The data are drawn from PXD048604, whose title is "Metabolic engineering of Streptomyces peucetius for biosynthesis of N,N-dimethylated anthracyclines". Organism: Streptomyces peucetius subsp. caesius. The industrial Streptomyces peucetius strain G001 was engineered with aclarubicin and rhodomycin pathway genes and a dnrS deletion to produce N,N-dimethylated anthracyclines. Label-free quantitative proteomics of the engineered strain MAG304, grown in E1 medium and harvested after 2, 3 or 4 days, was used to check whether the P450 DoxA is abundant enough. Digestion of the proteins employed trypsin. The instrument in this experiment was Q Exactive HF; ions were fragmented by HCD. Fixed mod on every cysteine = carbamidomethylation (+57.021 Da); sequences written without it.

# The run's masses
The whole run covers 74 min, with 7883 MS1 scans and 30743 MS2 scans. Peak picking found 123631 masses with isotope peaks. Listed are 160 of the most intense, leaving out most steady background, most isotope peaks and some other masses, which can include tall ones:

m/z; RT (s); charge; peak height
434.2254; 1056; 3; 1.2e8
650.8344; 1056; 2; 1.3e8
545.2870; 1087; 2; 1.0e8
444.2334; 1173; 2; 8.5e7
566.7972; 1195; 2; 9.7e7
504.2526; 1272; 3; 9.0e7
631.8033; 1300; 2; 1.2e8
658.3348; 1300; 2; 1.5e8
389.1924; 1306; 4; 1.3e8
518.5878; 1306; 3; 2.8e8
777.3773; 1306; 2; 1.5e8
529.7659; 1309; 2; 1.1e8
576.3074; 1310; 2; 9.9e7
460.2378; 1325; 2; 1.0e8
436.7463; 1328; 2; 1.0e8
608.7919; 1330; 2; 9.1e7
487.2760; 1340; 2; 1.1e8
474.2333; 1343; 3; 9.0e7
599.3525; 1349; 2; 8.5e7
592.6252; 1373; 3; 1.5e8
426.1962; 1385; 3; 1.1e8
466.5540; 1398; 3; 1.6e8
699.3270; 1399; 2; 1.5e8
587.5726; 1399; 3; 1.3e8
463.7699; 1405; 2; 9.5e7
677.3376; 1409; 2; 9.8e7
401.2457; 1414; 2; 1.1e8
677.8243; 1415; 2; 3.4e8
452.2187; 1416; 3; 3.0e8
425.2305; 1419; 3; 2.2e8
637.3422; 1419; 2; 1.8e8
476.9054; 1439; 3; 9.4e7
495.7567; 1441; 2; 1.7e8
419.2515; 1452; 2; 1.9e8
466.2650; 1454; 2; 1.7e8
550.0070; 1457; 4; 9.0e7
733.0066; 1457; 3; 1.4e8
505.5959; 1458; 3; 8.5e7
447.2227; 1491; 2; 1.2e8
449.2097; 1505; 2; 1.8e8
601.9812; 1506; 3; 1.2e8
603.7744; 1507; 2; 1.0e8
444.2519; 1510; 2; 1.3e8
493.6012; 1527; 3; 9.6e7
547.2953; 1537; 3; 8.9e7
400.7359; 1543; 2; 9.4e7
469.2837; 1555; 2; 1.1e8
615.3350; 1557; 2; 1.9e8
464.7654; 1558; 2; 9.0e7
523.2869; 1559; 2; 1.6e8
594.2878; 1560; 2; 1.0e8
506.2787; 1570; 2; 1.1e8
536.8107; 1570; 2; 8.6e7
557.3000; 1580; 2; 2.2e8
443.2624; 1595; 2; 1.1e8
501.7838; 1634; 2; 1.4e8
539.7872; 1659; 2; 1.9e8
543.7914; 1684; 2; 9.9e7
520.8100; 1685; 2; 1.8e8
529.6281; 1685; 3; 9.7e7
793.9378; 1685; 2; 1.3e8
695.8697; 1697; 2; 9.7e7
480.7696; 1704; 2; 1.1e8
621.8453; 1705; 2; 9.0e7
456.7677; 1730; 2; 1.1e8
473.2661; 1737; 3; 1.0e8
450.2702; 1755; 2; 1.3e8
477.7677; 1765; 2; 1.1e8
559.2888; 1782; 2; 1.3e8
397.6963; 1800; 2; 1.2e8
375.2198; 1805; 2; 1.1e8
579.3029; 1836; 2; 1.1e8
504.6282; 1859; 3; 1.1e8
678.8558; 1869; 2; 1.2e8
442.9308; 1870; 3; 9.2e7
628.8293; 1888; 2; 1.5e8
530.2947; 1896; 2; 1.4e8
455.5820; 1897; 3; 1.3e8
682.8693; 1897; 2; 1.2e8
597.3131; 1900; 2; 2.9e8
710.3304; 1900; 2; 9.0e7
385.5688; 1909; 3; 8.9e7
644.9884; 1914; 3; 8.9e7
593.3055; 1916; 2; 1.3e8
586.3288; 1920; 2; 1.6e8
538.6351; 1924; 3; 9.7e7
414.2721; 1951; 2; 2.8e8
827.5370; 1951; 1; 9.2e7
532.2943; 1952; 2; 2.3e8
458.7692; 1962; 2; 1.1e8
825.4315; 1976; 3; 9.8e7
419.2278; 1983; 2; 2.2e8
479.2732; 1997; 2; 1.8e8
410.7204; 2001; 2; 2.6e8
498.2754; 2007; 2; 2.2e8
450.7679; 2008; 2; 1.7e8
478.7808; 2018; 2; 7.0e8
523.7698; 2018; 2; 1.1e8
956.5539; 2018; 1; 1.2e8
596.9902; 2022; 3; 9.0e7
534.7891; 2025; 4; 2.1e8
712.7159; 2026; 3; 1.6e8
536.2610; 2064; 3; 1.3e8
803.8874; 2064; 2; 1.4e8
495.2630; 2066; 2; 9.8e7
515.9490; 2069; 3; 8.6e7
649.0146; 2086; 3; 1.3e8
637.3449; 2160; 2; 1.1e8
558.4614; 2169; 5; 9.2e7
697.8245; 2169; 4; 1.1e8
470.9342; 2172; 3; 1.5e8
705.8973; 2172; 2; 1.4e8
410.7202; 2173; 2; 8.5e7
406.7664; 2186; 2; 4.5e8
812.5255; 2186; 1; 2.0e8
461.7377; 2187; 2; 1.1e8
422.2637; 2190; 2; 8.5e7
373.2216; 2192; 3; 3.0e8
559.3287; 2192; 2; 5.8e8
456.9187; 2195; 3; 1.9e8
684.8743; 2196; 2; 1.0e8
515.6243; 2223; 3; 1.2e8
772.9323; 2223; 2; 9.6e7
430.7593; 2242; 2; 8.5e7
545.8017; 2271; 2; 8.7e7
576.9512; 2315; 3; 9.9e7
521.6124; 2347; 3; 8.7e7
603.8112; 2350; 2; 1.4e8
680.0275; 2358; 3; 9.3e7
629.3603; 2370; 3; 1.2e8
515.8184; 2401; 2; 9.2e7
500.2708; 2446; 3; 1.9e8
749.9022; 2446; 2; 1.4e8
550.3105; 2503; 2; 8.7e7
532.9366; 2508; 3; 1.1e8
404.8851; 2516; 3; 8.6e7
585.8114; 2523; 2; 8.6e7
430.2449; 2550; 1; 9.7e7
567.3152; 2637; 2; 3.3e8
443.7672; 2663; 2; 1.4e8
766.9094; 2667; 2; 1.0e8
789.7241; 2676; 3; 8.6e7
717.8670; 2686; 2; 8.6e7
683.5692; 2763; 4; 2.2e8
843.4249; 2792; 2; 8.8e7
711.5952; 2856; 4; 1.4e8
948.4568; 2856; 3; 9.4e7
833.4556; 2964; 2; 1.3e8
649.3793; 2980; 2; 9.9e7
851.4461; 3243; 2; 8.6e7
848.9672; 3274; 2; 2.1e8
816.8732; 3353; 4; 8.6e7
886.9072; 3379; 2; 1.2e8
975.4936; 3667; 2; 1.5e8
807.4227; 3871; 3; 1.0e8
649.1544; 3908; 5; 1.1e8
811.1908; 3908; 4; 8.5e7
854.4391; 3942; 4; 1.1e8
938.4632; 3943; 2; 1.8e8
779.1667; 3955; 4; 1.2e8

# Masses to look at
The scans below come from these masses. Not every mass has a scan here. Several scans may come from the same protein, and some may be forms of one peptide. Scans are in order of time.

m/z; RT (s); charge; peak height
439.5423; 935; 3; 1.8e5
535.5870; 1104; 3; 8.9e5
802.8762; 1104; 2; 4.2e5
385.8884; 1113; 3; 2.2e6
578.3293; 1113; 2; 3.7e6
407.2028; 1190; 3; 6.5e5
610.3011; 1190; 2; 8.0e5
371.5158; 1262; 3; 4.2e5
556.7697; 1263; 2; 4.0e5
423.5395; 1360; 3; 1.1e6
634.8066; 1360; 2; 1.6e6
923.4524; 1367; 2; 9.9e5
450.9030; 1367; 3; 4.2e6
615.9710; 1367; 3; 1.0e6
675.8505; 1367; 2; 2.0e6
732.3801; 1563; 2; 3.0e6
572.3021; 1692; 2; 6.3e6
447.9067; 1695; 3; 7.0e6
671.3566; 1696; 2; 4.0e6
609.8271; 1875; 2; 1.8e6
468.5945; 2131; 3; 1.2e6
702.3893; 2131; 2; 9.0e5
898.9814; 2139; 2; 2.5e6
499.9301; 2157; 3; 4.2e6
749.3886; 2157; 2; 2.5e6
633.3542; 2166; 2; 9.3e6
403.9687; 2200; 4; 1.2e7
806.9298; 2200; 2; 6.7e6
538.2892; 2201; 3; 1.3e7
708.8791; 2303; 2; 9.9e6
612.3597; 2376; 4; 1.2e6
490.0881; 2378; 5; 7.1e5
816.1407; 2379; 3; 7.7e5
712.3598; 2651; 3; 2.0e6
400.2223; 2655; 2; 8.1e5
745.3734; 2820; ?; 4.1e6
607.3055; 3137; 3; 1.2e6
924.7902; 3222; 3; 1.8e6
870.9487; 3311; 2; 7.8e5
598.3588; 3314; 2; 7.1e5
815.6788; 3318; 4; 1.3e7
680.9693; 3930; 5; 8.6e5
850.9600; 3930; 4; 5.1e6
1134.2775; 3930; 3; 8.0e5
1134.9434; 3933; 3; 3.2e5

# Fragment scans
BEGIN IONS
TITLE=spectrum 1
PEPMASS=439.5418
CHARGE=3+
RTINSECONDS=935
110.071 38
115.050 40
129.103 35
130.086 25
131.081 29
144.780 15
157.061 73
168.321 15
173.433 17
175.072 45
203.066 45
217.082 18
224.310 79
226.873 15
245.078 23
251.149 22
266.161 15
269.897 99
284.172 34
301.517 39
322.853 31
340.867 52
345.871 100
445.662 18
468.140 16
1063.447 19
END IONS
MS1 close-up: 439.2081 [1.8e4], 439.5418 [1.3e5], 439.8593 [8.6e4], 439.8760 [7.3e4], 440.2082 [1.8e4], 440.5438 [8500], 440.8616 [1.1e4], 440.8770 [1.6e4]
What each peak is: none
Match: no reliable match

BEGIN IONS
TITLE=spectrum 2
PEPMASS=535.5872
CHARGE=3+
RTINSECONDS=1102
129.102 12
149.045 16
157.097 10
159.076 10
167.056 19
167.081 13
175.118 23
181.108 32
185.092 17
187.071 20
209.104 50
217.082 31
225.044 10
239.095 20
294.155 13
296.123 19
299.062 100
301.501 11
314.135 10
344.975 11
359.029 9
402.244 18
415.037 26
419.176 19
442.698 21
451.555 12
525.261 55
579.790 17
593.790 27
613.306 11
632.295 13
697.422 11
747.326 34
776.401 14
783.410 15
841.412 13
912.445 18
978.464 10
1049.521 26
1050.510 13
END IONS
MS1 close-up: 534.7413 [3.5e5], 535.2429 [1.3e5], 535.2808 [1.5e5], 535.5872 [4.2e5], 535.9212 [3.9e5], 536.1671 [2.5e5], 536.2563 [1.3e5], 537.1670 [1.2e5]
What each peak is: 419.18 -> y4, 209.10 -> b2, 1049.52 -> b10, 525.26 -> b10^2+, 593.79 -> b11^2+, 217.08 -> y2-18, 181.11 -> a2, 296.12 -> internal PSE-18, 314.14 -> internal PSE
Match: HAVDQLRGGDHPSES
Conf.: tentative

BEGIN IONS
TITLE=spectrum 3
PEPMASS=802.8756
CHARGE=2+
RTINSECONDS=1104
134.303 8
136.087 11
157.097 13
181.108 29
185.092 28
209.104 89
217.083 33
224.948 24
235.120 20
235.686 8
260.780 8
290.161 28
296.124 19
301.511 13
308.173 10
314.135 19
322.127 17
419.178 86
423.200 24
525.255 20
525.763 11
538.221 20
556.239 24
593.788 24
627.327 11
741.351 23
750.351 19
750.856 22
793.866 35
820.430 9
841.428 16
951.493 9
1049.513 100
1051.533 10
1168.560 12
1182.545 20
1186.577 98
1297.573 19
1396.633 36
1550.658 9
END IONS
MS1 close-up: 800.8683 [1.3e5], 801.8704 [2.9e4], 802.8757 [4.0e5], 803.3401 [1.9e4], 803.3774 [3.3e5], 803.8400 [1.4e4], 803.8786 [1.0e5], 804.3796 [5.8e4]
What each peak is: 322.13 -> y3, 419.18 -> y4, 556.24 -> y5, 1182.55 -> y11, 1297.57 -> y12, 1396.63 -> y13, 209.10 -> b2, 308.17 -> b3, 423.20 -> b4, 820.43 -> b7, 1049.51 -> b10, 525.26 -> b10^2+, 1186.58 -> b11, 593.79 -> b11^2+, 750.35 -> b14^2+, 217.08 -> y2-18, 538.22 -> y5-18, 290.16 -> b3-18, 1168.56 -> b11-18, 741.35 -> b14-18^2+, 181.11 -> a2, 793.87 -> prec-18^2+, 157.10 -> internal PS-28, 185.09 -> internal PS, 235.12 -> internal HP, 296.12 -> internal PSE-18, 314.14 -> internal PSE, 750.86 -> b14^2+ iso1
Match: HAVDQLRGGDHPSES
Conf.: confident

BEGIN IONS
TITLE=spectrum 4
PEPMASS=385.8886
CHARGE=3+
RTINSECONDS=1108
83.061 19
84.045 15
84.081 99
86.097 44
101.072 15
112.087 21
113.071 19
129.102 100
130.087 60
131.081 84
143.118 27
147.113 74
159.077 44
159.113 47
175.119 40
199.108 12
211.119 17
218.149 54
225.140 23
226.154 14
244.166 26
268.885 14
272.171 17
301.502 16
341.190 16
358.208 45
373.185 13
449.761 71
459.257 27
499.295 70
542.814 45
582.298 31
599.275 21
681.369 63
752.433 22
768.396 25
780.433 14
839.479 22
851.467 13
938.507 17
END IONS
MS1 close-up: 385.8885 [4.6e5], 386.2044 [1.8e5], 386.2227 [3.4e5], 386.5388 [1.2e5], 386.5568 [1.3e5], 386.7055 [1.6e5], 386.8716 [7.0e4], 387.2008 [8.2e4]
What each peak is: 147.11 -> y1, 218.15 -> y2, 159.11 -> y3^2+, 449.76 -> y8^2+, 499.30 -> y9^2+, 542.81 -> y10^2+, 159.08 -> b2, 938.51 -> b9, 129.10 -> y1-18, 130.09 -> y1-17, 131.08 -> a2, 84.05 -> imm. E-18, 84.08 -> imm. K-17, 101.07 -> imm. Q, 112.09 -> imm. R-17
Match: ASVARPEQVAK
Conf.: confident

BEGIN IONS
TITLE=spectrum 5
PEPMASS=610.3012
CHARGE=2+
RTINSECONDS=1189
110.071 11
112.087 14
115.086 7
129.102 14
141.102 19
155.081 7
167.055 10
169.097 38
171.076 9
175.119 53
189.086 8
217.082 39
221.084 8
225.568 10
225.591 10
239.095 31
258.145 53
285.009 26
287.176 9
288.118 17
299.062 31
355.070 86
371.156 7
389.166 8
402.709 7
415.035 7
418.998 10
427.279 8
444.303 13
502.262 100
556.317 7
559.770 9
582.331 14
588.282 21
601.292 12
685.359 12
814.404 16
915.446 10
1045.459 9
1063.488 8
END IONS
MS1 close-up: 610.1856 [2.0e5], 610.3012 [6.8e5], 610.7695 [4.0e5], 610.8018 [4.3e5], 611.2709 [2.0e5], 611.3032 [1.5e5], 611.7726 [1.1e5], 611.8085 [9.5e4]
What each peak is: 175.12 -> y1, 444.30 -> y3, 502.26 -> y8^2+, 559.77 -> y9^2+, 217.08 -> b2, 288.12 -> b3, 389.17 -> b4, 427.28 -> y3-17, 556.32 -> y4-17, 685.36 -> y5-17, 814.40 -> y6-17, 915.45 -> y7-17, 371.16 -> b4-18, 189.09 -> a2, 601.29 -> prec-18^2+, 112.09 -> imm. R-17
Match: TDATEEELRR
Conf.: confident

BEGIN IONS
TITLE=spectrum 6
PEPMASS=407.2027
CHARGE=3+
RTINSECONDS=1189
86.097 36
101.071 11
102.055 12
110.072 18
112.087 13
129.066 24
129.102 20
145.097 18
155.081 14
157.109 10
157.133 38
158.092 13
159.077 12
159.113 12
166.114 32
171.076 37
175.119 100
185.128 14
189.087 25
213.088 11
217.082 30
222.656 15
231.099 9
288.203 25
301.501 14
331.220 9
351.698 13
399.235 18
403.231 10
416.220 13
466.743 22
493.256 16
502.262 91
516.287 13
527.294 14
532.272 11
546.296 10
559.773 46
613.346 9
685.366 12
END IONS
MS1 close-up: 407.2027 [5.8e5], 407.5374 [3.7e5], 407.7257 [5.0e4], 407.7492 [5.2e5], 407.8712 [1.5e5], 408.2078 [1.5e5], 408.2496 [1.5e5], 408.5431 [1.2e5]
Same neutral mass as scan 5, at another charge and at about the same time. The peaks in common include scan 5's b2, y1, y8^2+ and y9^2+.
What each peak is: 175.12 -> y1, 331.22 -> y2, 166.11 -> y2^2+, 222.66 -> y3^2+, 351.70 -> y5^2+, 416.22 -> y6^2+, 466.74 -> y7^2+, 502.26 -> y8^2+, 559.77 -> y9^2+, 217.08 -> b2, 157.11 -> y1-18, 158.09 -> y1-17, 685.37 -> y5-17, 493.26 -> y8-18^2+, 189.09 -> a2, 213.09 -> internal TE-18, 231.10 -> internal TE, 399.24 -> internal ELR, 86.10 -> imm. L/I, 102.06 -> imm. E, 112.09 -> imm. R-17
Match: TDATEEELRR
Conf.: confident

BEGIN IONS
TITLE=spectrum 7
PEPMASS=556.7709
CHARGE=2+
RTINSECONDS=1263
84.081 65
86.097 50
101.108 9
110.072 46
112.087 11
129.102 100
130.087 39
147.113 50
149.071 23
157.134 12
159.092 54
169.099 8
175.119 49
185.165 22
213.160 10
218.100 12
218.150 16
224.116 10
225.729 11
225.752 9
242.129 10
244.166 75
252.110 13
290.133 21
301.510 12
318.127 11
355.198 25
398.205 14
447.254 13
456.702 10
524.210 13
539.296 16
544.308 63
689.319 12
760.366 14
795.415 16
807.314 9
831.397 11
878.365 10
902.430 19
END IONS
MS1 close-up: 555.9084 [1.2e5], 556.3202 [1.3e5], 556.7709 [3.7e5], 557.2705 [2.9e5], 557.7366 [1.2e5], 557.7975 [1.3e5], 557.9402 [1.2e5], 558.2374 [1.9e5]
What each peak is: 147.11 -> y1, 218.15 -> y2, 447.25 -> y5, 544.31 -> y6, 795.42 -> y8, 398.21 -> y8^2+, 318.13 -> b2, 129.10 -> y1-18, 130.09 -> y1-17, 878.37 -> b8-17, 290.13 -> a2, 84.08 -> imm. K-17, 101.11 -> imm. K, 110.07 -> imm. H, 159.09 -> imm. W
Match: WMNHPSAAAK
Conf.: fairly confident

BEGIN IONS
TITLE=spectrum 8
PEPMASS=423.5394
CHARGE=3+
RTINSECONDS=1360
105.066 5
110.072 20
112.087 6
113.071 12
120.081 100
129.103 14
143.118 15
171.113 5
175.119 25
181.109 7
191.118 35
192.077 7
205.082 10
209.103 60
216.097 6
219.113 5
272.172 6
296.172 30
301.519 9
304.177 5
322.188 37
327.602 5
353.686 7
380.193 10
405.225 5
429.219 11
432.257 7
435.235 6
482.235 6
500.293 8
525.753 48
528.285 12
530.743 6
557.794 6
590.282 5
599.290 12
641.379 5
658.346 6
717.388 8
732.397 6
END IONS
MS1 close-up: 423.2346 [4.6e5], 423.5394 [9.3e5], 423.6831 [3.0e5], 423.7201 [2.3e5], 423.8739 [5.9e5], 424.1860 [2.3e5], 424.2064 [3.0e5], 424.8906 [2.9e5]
What each peak is: 175.12 -> y1, 272.17 -> y2, 435.24 -> y3, 296.17 -> y4^2+, 353.69 -> y5^2+, 482.24 -> y7^2+, 525.75 -> y8^2+, 599.29 -> y9^2+, 219.11 -> b2, 590.28 -> y9-18^2+, 191.12 -> a2, 216.10 -> internal SQ, 112.09 -> imm. R-17, 120.08 -> imm. F
Match: AFSQEDRYPR
Conf.: confident

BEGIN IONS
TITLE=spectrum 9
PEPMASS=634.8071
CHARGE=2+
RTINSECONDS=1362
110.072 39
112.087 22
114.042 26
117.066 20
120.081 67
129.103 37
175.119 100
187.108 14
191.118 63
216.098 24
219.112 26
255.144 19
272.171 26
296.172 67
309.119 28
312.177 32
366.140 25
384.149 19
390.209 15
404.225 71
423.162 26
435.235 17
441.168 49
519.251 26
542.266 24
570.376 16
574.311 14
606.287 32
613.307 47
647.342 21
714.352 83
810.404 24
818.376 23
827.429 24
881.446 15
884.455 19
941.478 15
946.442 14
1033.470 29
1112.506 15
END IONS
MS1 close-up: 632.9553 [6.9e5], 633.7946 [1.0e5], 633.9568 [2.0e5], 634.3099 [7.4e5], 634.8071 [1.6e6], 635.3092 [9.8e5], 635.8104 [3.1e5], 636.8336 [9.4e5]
Same neutral mass as scan 8, in a different charge state and at about the same time. The peaks in common include that scan's b2, y1, y2 and y3.
What each peak is: 175.12 -> y1, 272.17 -> y2, 435.24 -> y3, 219.11 -> b2, 255.14 -> y2-17, 574.31 -> y4-17, 818.38 -> y6-17, 946.44 -> y7-17, 1033.47 -> y8-17, 191.12 -> a2, 112.09 -> imm. R-17, 120.08 -> imm. F
Match: AFSQEDRYPR
Conf.: fairly confident

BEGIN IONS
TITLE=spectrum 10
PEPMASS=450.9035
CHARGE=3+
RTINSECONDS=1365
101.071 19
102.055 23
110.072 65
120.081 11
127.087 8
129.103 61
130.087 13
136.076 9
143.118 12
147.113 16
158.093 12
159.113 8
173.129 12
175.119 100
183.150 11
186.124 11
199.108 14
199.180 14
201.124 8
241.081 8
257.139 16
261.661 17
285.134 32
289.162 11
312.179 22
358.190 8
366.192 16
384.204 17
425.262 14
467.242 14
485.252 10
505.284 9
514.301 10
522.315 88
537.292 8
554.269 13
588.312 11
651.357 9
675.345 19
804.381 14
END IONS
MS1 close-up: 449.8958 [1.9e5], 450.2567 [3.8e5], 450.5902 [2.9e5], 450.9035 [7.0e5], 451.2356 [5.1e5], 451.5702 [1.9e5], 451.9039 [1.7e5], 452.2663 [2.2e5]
What each peak is: 175.12 -> y1, 312.18 -> y2, 425.26 -> y3, 522.32 -> y4, 261.66 -> y4^2+, 651.36 -> y5, 285.13 -> b2, 384.20 -> b3, 485.25 -> b4, 158.09 -> y1-17, 505.28 -> y4-17, 366.19 -> b3-18, 467.24 -> b4-18, 554.27 -> b5-18, 257.14 -> a2, 173.13 -> internal VT-28, 201.12 -> internal VT, 101.07 -> imm. Q, 102.06 -> imm. E, 110.07 -> imm. H, 120.08 -> imm. F
Match: HFVTSQEPIHR
Conf.: confident

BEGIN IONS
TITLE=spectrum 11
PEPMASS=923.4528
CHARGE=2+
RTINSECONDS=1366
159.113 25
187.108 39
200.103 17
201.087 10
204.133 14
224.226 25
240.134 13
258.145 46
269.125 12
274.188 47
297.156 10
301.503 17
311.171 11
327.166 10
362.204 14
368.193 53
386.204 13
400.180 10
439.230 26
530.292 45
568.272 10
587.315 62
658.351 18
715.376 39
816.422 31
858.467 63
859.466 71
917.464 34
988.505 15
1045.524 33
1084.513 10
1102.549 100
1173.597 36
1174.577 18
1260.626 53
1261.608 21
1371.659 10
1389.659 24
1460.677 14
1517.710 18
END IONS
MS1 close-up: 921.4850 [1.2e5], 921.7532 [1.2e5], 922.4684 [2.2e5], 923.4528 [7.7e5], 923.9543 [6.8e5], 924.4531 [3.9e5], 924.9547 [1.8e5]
What each peak is: 204.13 -> y2, 362.20 -> y4, 530.29 -> y6, 587.32 -> y7, 658.35 -> y8, 715.38 -> y9, 816.42 -> y10, 917.46 -> y11, 988.51 -> y12, 1045.52 -> y13, 1102.55 -> y14, 1173.60 -> y15, 1260.63 -> y16, 1389.66 -> y17, 1517.71 -> y19, 187.11 -> b2, 258.15 -> b3, 386.20 -> b5, 1371.66 -> y17-18, 240.13 -> b3-18, 311.17 -> b4-18, 368.19 -> b5-18, 439.23 -> b6-18, 568.27 -> b7-18, 159.11 -> a2, 200.10 -> internal AAG, 201.09 -> internal AE, 297.16 -> internal AGPA, 327.17 -> internal PASA
Match: SVAAGAESAGGATTGAGPASAGK
Conf.: confident

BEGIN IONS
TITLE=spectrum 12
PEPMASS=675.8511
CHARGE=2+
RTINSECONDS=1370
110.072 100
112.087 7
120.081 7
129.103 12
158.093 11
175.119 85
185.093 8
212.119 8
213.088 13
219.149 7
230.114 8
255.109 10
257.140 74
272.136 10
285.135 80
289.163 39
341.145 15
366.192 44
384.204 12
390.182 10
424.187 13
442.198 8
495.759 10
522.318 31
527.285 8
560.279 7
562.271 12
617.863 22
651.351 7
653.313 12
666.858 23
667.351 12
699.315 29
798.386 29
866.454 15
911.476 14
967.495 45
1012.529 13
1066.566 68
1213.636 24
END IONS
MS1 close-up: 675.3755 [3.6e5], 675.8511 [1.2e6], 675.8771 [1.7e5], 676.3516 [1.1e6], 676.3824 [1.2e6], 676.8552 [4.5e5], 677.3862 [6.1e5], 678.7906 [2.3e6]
The same neutral mass as scan 10, at another charge and at about the same time. The peaks in common include scan 10's b2, b3, y1 and y4.
What each peak is: 175.12 -> y1, 522.32 -> y4, 866.45 -> y7, 967.50 -> y8, 1066.57 -> y9, 1213.64 -> y10, 285.14 -> b2, 384.20 -> b3, 158.09 -> y1-17, 366.19 -> b3-18, 257.14 -> a2, 110.07 -> imm. H, 112.09 -> imm. R-17, 120.08 -> imm. F
Match: HFVTSQEPIHR
Conf.: confident

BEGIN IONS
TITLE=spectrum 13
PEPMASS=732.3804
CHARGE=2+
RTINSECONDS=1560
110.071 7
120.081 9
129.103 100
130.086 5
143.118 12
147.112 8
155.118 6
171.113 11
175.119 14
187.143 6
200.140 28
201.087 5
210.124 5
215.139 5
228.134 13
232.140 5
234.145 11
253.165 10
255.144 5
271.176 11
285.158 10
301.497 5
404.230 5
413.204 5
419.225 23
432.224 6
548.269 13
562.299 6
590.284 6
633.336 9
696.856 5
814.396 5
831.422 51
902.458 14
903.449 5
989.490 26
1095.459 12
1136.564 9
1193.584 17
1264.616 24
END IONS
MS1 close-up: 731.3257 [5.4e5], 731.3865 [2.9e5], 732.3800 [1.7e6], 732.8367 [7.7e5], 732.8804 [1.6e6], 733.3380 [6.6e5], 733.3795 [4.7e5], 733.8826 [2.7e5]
What each peak is: 147.11 -> y1, 234.15 -> y2, 419.23 -> y4, 548.27 -> y5, 831.42 -> y8, 902.46 -> y9, 989.49 -> y10, 1136.56 -> y11, 1193.58 -> y12, 1264.62 -> y13, 696.86 -> y14^2+, 200.14 -> b2, 271.18 -> b3, 562.30 -> b6, 633.34 -> b7, 129.10 -> y1-18, 130.09 -> y1-17, 814.40 -> y8-17, 253.17 -> b3-18, 404.23 -> internal KAGF, 413.20 -> internal PSVE, 120.08 -> imm. F
Match: AKAGFSAPSVEGQSK
Conf.: confident

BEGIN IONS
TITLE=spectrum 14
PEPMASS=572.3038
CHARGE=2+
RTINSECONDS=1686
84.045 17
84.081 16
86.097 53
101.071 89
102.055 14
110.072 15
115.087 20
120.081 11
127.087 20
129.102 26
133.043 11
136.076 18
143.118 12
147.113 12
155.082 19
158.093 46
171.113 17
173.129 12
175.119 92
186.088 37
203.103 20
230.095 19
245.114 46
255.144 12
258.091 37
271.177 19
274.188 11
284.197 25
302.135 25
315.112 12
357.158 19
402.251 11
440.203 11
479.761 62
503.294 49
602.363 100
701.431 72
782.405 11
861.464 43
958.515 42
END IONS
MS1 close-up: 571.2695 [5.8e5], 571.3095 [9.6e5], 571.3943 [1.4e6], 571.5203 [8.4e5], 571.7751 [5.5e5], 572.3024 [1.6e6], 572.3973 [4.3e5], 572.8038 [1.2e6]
What each peak is: none
Match: unassigned

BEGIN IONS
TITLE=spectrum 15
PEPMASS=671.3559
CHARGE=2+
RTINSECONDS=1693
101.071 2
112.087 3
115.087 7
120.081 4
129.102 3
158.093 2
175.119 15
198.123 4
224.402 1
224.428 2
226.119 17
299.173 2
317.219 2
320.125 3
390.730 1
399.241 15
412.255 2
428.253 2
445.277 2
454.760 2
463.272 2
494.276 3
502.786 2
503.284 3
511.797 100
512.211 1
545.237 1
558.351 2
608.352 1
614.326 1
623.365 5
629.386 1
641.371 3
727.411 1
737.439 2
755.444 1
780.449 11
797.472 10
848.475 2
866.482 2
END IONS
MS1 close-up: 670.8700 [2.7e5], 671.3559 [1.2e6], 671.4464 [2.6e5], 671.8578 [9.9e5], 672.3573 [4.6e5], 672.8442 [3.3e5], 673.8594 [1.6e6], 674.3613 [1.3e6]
What each peak is: 175.12 -> y1, 558.35 -> y5, 629.39 -> y6, 797.47 -> y8, 399.24 -> y8^2+, 463.27 -> y9^2+, 511.80 -> y10^2+, 320.13 -> b3, 545.24 -> b5, 158.09 -> y1-17, 780.45 -> y8-17, 390.73 -> y8-17^2+, 454.76 -> y9-17^2+, 503.28 -> y10-17^2+, 198.12 -> internal PQ-28, 226.12 -> internal PQ, 299.17 -> internal AGLG, 101.07 -> imm. Q, 112.09 -> imm. R-17, 120.08 -> imm. F
Match: FGDPQPAAGLGRR
Conf.: confident

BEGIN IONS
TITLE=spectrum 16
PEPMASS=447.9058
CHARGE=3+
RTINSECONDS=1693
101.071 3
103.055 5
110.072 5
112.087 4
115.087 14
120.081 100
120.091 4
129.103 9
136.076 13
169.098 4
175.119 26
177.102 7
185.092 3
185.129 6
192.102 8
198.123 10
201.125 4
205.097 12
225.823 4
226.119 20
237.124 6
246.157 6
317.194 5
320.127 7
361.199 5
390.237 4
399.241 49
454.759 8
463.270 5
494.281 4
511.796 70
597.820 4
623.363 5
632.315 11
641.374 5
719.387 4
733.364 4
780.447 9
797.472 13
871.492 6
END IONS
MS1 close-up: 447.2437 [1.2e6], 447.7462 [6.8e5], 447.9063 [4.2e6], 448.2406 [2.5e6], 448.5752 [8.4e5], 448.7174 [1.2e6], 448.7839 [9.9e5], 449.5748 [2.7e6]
The same neutral mass as scan 15, at another charge and at about the same time. Shared peaks include scan 15's b3, y1, y8, y8^2+, y9^2+ and y10^2+.
What each peak is: 175.12 -> y1, 797.47 -> y8, 399.24 -> y8^2+, 463.27 -> y9^2+, 511.80 -> y10^2+, 597.82 -> y12^2+, 205.10 -> b2, 320.13 -> b3, 780.45 -> y8-17, 454.76 -> y9-17^2+, 177.10 -> a2, 169.10 -> internal PA, 198.12 -> internal PQ-28, 226.12 -> internal PQ, 101.07 -> imm. Q, 112.09 -> imm. R-17, 120.08 -> imm. F
Match: FGDPQPAAGLGRR
Conf.: confident

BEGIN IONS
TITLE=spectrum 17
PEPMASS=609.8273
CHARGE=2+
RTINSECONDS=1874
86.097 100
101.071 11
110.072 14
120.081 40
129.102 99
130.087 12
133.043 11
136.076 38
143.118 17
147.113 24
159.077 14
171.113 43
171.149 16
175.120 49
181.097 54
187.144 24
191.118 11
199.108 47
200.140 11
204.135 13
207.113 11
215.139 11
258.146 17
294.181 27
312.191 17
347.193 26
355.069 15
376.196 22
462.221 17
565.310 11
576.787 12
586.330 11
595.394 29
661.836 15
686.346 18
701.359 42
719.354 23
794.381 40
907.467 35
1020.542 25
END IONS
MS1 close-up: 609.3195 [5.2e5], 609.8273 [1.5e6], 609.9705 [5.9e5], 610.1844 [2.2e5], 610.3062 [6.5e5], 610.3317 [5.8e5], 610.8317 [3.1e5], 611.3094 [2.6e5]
What each peak is: 147.11 -> y1, 204.14 -> y2, 794.38 -> y7, 907.47 -> y8, 1020.54 -> y9, 199.11 -> b2, 312.19 -> b3, 129.10 -> y1-18, 130.09 -> y1-17, 181.10 -> b2-18, 294.18 -> b3-18, 171.11 -> a2, 187.14 -> internal TI-28, 215.14 -> internal TI, 86.10 -> imm. L/I, 101.07 -> imm. Q, 136.08 -> imm. Y
Match: PTILGQNQYGK
Conf.: confident

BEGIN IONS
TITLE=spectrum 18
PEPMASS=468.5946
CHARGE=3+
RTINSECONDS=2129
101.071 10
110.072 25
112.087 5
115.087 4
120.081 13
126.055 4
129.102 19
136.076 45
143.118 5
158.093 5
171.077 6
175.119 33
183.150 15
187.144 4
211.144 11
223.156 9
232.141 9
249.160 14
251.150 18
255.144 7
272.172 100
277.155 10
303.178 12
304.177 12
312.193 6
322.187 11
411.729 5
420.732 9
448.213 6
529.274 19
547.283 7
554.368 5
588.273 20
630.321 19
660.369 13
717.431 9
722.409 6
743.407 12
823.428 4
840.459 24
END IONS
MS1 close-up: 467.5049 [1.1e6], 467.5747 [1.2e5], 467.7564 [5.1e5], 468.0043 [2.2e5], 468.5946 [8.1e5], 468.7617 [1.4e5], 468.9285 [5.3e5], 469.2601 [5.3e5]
What each peak is: 175.12 -> y1, 272.17 -> y2, 588.27 -> y6, 554.37 -> b6, 717.43 -> b7, 158.09 -> y1-17, 255.14 -> y2-17, 112.09 -> imm. R-17, 136.08 -> imm. Y
Match: AKALLGYVGGSDPR
Conf.: fairly confident

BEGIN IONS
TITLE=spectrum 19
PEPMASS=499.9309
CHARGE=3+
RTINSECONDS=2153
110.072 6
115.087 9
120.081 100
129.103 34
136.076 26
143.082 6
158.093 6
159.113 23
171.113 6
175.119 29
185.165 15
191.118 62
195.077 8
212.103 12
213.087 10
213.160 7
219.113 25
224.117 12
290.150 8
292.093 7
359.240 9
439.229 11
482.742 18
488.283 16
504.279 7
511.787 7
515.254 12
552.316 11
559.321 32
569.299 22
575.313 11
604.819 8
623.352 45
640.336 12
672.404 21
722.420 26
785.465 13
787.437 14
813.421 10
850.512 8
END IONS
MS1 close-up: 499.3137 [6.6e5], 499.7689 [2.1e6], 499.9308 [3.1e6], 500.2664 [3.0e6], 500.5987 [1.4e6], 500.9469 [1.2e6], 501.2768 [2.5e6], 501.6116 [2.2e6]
What each peak is: 175.12 -> y1, 439.23 -> y3, 552.32 -> y4, 623.35 -> y5, 722.42 -> y6, 850.51 -> y7, 511.79 -> y9^2+, 569.30 -> y10^2+, 604.82 -> y11^2+, 640.34 -> y12^2+, 219.11 -> b2, 290.15 -> b3, 158.09 -> y1-17, 191.12 -> a2, 115.09 -> internal AA-28, 143.08 -> internal AA, 171.11 -> internal VA, 120.08 -> imm. F, 136.08 -> imm. Y
Match: AFAAN(deam)GDKVAITYR
Conf.: confident

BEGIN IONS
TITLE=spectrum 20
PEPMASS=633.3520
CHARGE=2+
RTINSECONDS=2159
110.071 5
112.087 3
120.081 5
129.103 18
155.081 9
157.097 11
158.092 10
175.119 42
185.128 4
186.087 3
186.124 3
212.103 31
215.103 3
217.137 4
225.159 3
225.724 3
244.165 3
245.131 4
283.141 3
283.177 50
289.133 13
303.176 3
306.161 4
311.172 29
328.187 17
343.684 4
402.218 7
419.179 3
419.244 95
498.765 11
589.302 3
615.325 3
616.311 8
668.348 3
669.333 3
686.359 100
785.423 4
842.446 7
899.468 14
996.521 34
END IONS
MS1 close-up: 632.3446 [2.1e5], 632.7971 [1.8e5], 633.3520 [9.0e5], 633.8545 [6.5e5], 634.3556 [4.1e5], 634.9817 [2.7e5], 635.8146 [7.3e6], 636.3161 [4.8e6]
What each peak is: 175.12 -> y1, 303.18 -> y3, 589.30 -> y6, 686.36 -> y7, 343.68 -> y7^2+, 785.42 -> y8, 842.45 -> y9, 899.47 -> y10, 996.52 -> y11, 498.77 -> y11^2+, 157.10 -> b2, 158.09 -> y1-17, 668.35 -> y7-18, 669.33 -> y7-17, 129.10 -> a2, 155.08 -> internal PG, 212.10 -> internal PGG, 311.17 -> internal PGGV, 112.09 -> imm. R-17
Match: GVLPGGVPGTQAGR
Conf.: confident

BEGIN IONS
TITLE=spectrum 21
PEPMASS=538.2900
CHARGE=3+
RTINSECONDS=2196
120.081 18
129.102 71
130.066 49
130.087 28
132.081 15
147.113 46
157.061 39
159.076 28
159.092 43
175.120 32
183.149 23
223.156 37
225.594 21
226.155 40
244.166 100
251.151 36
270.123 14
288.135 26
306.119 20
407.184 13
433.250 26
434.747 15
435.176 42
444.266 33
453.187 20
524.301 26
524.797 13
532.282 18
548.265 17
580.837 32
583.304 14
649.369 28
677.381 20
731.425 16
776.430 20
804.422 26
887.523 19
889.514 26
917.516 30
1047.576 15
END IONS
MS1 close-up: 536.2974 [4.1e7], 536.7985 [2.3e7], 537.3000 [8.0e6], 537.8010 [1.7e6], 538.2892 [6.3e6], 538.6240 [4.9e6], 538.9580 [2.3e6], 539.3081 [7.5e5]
What each peak is: 147.11 -> y1, 244.17 -> y2, 1047.58 -> y9, 524.30 -> y9^2+, 580.84 -> y10^2+, 649.37 -> y11^2+, 433.25 -> y11^3+, 453.19 -> b3, 129.10 -> y1-18, 130.09 -> y1-17, 226.16 -> y2-18, 435.18 -> b3-18, 548.27 -> b4-18, 583.30 -> b10-18^2+, 288.14 -> a2, 532.28 -> prec-18^3+, 159.09 -> imm. W
Match: EWHLVARPHGWPK
Conf.: fairly confident

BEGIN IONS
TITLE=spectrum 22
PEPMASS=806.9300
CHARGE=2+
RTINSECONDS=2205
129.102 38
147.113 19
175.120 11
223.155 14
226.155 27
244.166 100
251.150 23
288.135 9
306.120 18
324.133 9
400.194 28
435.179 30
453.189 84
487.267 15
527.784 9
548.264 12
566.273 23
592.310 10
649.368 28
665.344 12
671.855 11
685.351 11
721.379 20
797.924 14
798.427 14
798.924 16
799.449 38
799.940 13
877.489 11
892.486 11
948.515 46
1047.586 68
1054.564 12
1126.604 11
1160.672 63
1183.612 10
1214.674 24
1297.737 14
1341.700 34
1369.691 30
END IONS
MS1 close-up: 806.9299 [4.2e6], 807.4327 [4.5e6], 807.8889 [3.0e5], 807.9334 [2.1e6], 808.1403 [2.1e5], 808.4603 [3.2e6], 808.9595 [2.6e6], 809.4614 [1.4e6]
Same neutral mass as scan 21, at another charge and at about the same time. Shared peaks include scan 21's b3, y1, y2, y9 and y11^2+.
What each peak is: 147.11 -> y1, 244.17 -> y2, 487.27 -> y4, 721.38 -> y6, 948.52 -> y8, 1047.59 -> y9, 1160.67 -> y10, 1297.74 -> y11, 649.37 -> y11^2+, 453.19 -> b3, 566.27 -> b4, 665.34 -> b5, 892.49 -> b7, 1183.61 -> b10, 592.31 -> b10^2+, 1369.69 -> b11, 685.35 -> b11^2+, 129.10 -> y1-18, 226.16 -> y2-18, 435.18 -> b3-18, 548.26 -> b4-18, 288.14 -> a2, 1341.70 -> a11, 797.92 -> prec-18^2+, 223.16 -> internal HL-28, 251.15 -> internal HL, 798.43 -> prec-18^2+ iso1, 798.92 -> prec-18^2+ iso2
Match: EWHLVARPHGWPK
Conf.: confident

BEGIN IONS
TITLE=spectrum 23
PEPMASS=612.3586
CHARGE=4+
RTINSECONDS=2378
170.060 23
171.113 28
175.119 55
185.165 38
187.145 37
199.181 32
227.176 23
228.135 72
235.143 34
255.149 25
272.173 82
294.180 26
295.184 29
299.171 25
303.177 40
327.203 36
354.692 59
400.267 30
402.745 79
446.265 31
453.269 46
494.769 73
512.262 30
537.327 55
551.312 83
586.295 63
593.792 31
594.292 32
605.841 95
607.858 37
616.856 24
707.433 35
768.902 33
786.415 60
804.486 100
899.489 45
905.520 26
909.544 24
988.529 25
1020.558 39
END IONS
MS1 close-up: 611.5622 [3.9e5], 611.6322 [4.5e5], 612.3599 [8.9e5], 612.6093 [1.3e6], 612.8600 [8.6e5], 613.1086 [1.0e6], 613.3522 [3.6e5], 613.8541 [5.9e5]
What each peak is: 175.12 -> y1, 272.17 -> y2, 400.27 -> y3, 537.33 -> y4, 707.43 -> y6, 804.49 -> y7, 402.75 -> y7^2+, 905.52 -> y8, 453.27 -> y8^2+, 1020.56 -> y9, 616.86 -> y11^2+, 171.11 -> b2, 988.53 -> b9, 494.77 -> b9^2+, 551.31 -> b10^2+, 607.86 -> b11^2+, 255.15 -> y2-17, 199.18 -> internal LI-28, 227.18 -> internal LI
Match: GIVHRPEAQLILVDTPGLHKPR
Conf.: confident

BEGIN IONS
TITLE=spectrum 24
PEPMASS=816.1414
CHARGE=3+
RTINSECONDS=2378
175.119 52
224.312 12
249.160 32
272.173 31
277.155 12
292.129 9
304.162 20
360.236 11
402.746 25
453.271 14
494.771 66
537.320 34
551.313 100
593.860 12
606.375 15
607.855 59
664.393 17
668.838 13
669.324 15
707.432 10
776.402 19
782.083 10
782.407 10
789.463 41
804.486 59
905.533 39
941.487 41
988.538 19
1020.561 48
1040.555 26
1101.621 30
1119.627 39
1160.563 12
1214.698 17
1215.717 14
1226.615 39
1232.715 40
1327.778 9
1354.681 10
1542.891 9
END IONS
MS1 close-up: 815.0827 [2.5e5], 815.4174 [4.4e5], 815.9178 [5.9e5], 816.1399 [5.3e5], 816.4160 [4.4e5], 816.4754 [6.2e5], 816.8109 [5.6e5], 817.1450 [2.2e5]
The same neutral mass as scan 23, in a different charge state and at about the same time. Recurring here: scan 23's y2, y4, y6, y7, y7^2+, y8, y8^2+ and y9.
What each peak is: 175.12 -> y1, 272.17 -> y2, 537.32 -> y4, 707.43 -> y6, 804.49 -> y7, 402.75 -> y7^2+, 905.53 -> y8, 453.27 -> y8^2+, 1020.56 -> y9, 1119.63 -> y10, 1232.72 -> y11, 988.54 -> b9, 494.77 -> b9^2+, 1101.62 -> b10, 551.31 -> b10^2+, 1214.70 -> b11, 607.86 -> b11^2+, 1327.78 -> b12, 664.39 -> b12^2+
Match: GIVHRPEAQLILVDTPGLHKPR
Conf.: confident

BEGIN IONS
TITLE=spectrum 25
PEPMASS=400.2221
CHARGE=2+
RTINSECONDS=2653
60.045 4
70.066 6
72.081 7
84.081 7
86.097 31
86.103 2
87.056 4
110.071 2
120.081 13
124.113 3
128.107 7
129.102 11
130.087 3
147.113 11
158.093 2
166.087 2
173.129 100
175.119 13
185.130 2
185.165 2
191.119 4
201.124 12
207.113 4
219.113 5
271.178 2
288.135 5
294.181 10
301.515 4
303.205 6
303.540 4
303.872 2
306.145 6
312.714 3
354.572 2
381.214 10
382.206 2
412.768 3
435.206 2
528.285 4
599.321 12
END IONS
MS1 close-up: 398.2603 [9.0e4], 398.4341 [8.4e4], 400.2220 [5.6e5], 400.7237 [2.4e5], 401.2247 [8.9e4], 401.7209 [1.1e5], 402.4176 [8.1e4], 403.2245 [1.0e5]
What each peak is: 147.11 -> y1, 294.18 -> y2, 381.21 -> y3, 528.29 -> y4, 599.32 -> y5, 201.12 -> b2, 129.10 -> y1-18, 130.09 -> y1-17, 60.05 -> a1, 173.13 -> a2, 185.13 -> internal IA, 191.12 -> internal AF-28, 219.11 -> internal AF, 288.14 -> internal AFS-18, 306.15 -> internal AFS, 84.08 -> imm. K-17, 86.10 -> imm. L/I, 120.08 -> imm. F
Match: SIAFSFK
Conf.: confident

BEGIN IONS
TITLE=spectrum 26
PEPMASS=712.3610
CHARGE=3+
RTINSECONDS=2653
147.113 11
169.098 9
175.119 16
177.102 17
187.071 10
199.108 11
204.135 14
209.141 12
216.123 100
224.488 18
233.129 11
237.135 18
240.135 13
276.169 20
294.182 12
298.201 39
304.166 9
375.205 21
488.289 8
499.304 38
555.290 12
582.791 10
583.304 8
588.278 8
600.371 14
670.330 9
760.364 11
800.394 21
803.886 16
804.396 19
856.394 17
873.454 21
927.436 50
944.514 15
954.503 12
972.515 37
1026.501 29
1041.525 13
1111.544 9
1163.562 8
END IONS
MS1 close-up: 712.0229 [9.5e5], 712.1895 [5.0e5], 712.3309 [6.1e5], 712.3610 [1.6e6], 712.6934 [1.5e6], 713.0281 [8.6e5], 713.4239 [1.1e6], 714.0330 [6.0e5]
What each peak is: 175.12 -> y1, 583.30 -> y5, 670.33 -> y6, 856.39 -> y8, 927.44 -> y9, 1026.50 -> y10, 1163.56 -> y11, 588.28 -> b6, 760.36 -> b8, 873.45 -> b9, 972.52 -> b10, 555.29 -> b11^2+, 954.50 -> b10-18, 944.51 -> a10
Match: GRTGTDATLVHVAGESGFGFR
Conf.: confident

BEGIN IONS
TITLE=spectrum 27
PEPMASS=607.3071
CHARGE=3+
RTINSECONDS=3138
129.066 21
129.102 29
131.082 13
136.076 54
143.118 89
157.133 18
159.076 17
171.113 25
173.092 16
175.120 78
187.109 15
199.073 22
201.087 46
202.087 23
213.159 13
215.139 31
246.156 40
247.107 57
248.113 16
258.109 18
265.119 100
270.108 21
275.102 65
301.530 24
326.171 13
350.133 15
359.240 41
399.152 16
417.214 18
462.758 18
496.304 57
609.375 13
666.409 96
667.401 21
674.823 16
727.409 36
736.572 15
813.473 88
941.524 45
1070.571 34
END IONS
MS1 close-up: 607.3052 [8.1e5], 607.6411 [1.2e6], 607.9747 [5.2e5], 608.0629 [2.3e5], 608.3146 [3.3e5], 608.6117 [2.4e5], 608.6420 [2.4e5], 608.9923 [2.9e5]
What each peak is: 175.12 -> y1, 246.16 -> y2, 359.24 -> y3, 496.30 -> y4, 609.38 -> y5, 666.41 -> y6, 813.47 -> y7, 941.52 -> y8, 1070.57 -> y9, 350.13 -> b3, 462.76 -> y8-17^2+, 275.10 -> b2-18, 265.12 -> a2, 131.08 -> internal SA-28, 143.12 -> internal GI-28, 159.08 -> internal SA, 171.11 -> internal GI, 173.09 -> internal AE-28, 201.09 -> internal AE, 258.11 -> internal EQ, 136.08 -> imm. Y
Match: EYGIESAEQFGIHLAR
Conf.: confident

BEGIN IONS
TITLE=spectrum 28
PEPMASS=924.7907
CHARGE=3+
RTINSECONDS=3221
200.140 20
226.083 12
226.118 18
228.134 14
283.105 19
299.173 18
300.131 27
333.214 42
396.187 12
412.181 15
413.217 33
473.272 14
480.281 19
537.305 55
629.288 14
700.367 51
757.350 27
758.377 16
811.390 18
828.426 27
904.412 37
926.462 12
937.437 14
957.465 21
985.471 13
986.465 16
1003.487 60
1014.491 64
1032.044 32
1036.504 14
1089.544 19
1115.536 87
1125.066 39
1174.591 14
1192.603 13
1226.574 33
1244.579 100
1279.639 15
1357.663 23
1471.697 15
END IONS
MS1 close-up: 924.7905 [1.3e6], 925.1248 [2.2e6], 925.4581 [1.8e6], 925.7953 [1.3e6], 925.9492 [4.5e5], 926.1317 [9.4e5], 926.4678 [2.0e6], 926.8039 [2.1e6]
What each peak is: 333.21 -> y3, 480.28 -> y4, 537.31 -> y5, 700.37 -> y6, 828.43 -> y7, 957.47 -> y8, 1014.49 -> y9, 1115.54 -> y10, 1244.58 -> y11, 1357.66 -> y12, 1471.70 -> y13, 629.29 -> b6, 757.35 -> b7, 904.41 -> b8, 1003.49 -> b9, 811.39 -> y7-17, 1226.57 -> y11-18, 926.46 -> y17-17^2+, 226.12 -> b2-18, 412.18 -> b4-17, 985.47 -> b9-18, 986.47 -> b9-17, 200.14 -> internal KA, 228.13 -> internal NI, 299.17 -> internal LGQ, 300.13 -> internal GQN, 413.22 -> internal LGQN
Match: DKANAEQFVLGQNIETGEQYGFSVK
Conf.: confident

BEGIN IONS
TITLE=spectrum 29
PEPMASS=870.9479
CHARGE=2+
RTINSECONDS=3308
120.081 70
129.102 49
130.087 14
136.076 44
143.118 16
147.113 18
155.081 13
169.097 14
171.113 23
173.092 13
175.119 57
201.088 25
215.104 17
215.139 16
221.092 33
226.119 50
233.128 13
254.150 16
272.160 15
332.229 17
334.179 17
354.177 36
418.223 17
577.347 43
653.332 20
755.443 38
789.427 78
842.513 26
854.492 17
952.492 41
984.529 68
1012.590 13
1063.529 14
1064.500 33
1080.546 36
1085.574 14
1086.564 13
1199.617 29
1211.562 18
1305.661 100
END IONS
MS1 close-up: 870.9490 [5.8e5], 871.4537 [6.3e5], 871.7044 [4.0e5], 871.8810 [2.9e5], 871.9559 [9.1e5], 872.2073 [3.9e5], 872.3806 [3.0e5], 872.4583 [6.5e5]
What each peak is: 175.12 -> y1, 577.35 -> y5, 789.43 -> y7, 952.49 -> y8, 1080.55 -> y9, 1305.66 -> y11, 653.33 -> y11^2+, 221.09 -> b2, 334.18 -> b3, 1063.53 -> y9-17, 143.12 -> internal GL-28, 171.11 -> internal GL, 215.14 -> internal LT, 226.12 -> internal PQ, 254.15 -> internal GLT-18, 272.16 -> internal GLT, 354.18 -> internal PQQ, 120.08 -> imm. F, 136.08 -> imm. Y
Match: YGLTPQQYPDFAALR as its M+1 isotope
Conf.: fairly confident

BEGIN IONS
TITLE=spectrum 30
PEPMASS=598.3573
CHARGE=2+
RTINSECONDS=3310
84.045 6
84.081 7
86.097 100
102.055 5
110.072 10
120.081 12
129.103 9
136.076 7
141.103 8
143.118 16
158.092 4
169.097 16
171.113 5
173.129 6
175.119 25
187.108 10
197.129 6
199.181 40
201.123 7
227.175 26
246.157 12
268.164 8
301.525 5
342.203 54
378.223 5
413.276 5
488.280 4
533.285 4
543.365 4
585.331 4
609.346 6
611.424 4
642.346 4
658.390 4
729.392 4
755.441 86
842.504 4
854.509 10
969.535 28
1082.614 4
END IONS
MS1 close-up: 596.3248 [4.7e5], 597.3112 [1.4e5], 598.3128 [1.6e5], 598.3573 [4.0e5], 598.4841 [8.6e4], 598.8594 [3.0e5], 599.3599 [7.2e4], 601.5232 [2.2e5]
What each peak is: 175.12 -> y1, 246.16 -> y2, 488.28 -> y4, 658.39 -> y6, 755.44 -> y7, 378.22 -> y7^2+, 854.51 -> y8, 969.54 -> y9, 1082.61 -> y10, 227.18 -> b2, 342.20 -> b3, 158.09 -> y1-17, 199.18 -> a2, 141.10 -> internal PA-28, 143.12 -> internal AV-28, 169.10 -> internal PA, 171.11 -> internal AV, 197.13 -> internal VP, 268.16 -> internal VPA, 84.05 -> imm. E-18, 86.10 -> imm. L/I, 102.06 -> imm. E
Match: ILDVPAVLEAR
Conf.: confident

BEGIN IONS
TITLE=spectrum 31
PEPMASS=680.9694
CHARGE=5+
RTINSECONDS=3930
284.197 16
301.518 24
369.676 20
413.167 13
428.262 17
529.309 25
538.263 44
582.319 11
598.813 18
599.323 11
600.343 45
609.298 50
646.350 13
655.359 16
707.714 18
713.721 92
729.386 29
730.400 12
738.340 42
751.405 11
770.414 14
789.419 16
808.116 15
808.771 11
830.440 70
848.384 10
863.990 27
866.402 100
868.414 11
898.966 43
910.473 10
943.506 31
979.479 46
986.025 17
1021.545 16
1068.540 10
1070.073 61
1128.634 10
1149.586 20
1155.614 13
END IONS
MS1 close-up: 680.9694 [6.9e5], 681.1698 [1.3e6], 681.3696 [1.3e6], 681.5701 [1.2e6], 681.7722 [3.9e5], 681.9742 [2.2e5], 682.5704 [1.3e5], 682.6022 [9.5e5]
What each peak is: 428.26 -> y4, 529.31 -> y5, 600.34 -> y6, 729.39 -> y7, 830.44 -> y8, 943.51 -> y9, 1128.63 -> y11, 863.99 -> y16^2+, 986.03 -> y18^2+, 1021.55 -> y19^2+, 1070.07 -> y20^2+, 713.72 -> y20^3+, 751.41 -> y21^3+, 770.41 -> y22^3+, 808.12 -> y23^3+, 538.26 -> b5, 609.30 -> b6, 738.34 -> b7, 369.68 -> b7^2+, 866.40 -> b8, 979.48 -> b9, 1149.59 -> b11, 848.38 -> b8-18, 284.20 -> internal LLG, 413.17 -> internal PAED
Match: HSLAEAEQLLGLPAEDVRELTGKLTEATGPVR
Conf.: confident

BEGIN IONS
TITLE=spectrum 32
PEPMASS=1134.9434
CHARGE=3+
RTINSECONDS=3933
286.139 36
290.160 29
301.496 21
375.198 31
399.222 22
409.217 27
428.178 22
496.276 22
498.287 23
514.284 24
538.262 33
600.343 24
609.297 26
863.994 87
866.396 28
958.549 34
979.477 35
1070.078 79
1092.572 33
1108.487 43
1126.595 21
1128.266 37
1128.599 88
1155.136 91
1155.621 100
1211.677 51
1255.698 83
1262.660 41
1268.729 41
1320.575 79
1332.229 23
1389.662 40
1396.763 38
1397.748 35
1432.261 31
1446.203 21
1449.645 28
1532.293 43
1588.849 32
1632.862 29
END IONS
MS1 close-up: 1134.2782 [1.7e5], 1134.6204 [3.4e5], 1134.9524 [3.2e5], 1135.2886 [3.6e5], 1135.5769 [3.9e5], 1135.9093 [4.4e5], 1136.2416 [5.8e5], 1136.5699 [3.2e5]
What each peak is: 600.34 -> y6, 863.99 -> y16^2+, 1070.08 -> y20^2+, 1126.60 -> y21^2+, 1155.14 -> y22^2+, 1211.68 -> y23^2+, 1332.23 -> y25^2+, 1396.76 -> y26^2+, 1432.26 -> y27^2+, 1532.29 -> y29^2+, 1588.85 -> y30^2+, 409.22 -> b4, 538.26 -> b5, 609.30 -> b6, 866.40 -> b8, 979.48 -> b9, 1092.57 -> b10, 1262.66 -> b12, 1128.27 -> prec-18^3+, 1128.60 -> prec-17^3+
Match: HSLAEAEQLLGLPAEDVRELTGKLTEATGPVR as its M+2 isotope
Conf.: fairly confident

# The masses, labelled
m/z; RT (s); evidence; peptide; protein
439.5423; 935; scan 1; unknown; -
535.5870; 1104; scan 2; HAVDQLRGGDHPSES (uncertain); -
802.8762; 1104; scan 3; HAVDQLRGGDHPSES; -
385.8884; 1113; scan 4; ASVARPEQVAK; -
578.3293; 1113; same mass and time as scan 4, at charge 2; ASVARPEQVAK; -
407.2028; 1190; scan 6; TDATEEELRR; -
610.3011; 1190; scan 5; TDATEEELRR; -
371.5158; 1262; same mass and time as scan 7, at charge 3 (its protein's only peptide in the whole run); WMNHPSAAAK; tgmB (rests on one peptide)
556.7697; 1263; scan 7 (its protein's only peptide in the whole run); WMNHPSAAAK; tgmB (rests on one peptide)
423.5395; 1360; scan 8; AFSQEDRYPR; -
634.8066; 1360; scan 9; AFSQEDRYPR; -
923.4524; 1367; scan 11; SVAAGAESAGGATTGAGPASAGK; -
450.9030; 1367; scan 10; HFVTSQEPIHR; pucL
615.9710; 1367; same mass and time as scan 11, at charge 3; SVAAGAESAGGATTGAGPASAGK; -
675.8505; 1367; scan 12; HFVTSQEPIHR; pucL
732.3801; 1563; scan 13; AKAGFSAPSVEGQSK; -
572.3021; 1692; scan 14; unknown; -
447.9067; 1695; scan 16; FGDPQPAAGLGRR; -
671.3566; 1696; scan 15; FGDPQPAAGLGRR; -
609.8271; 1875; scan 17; PTILGQNQYGK; pucL
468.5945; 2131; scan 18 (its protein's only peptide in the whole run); AKALLGYVGGSDPR; MerR family transcriptional regulator (A0ABY6ICB9) (rests on one peptide)
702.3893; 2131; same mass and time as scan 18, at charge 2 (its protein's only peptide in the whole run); AKALLGYVGGSDPR; MerR family transcriptional regulator (A0ABY6ICB9) (rests on one peptide)
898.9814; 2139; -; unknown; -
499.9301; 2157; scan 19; AFAAN(deam)GDKVAITYR; -
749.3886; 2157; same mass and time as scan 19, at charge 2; AFAAN(deam)GDKVAITYR; -
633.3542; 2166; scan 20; GVLPGGVPGTQAGR; -
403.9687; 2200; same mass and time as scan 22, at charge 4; EWHLVARPHGWPK; -
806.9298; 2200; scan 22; EWHLVARPHGWPK; -
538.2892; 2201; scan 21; EWHLVARPHGWPK; -
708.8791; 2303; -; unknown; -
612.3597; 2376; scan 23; GIVHRPEAQLILVDTPGLHKPR; -
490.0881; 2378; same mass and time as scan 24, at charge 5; GIVHRPEAQLILVDTPGLHKPR; -
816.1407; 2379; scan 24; GIVHRPEAQLILVDTPGLHKPR; -
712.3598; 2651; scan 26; GRTGTDATLVHVAGESGFGFR; -
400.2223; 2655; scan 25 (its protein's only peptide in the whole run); SIAFSFK; DUF8017 domain-containing protein (A0ABY6I1P7) (rests on one peptide)
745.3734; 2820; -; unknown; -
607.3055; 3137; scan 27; EYGIESAEQFGIHLAR; pucL
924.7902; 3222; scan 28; DKANAEQFVLGQNIETGEQYGFSVK; -
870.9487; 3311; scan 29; YGLTPQQYPDFAALR as its M+1 isotope; polA
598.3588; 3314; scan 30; ILDVPAVLEAR; -
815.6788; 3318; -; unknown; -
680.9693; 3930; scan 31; HSLAEAEQLLGLPAEDVRELTGKLTEATGPVR; -
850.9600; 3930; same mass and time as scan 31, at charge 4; HSLAEAEQLLGLPAEDVRELTGKLTEATGPVR; -
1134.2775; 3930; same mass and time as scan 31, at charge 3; HSLAEAEQLLGLPAEDVRELTGKLTEATGPVR; -
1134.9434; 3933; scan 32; HSLAEAEQLLGLPAEDVRELTGKLTEATGPVR as its M+2 isotope; -

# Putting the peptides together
- Scans 10, 12, 17 and 27: 3 peptides of Uricase (pucL, A0ABY6IEH8). These scans cover residues 2-12 and 70-96 of its 307 residues.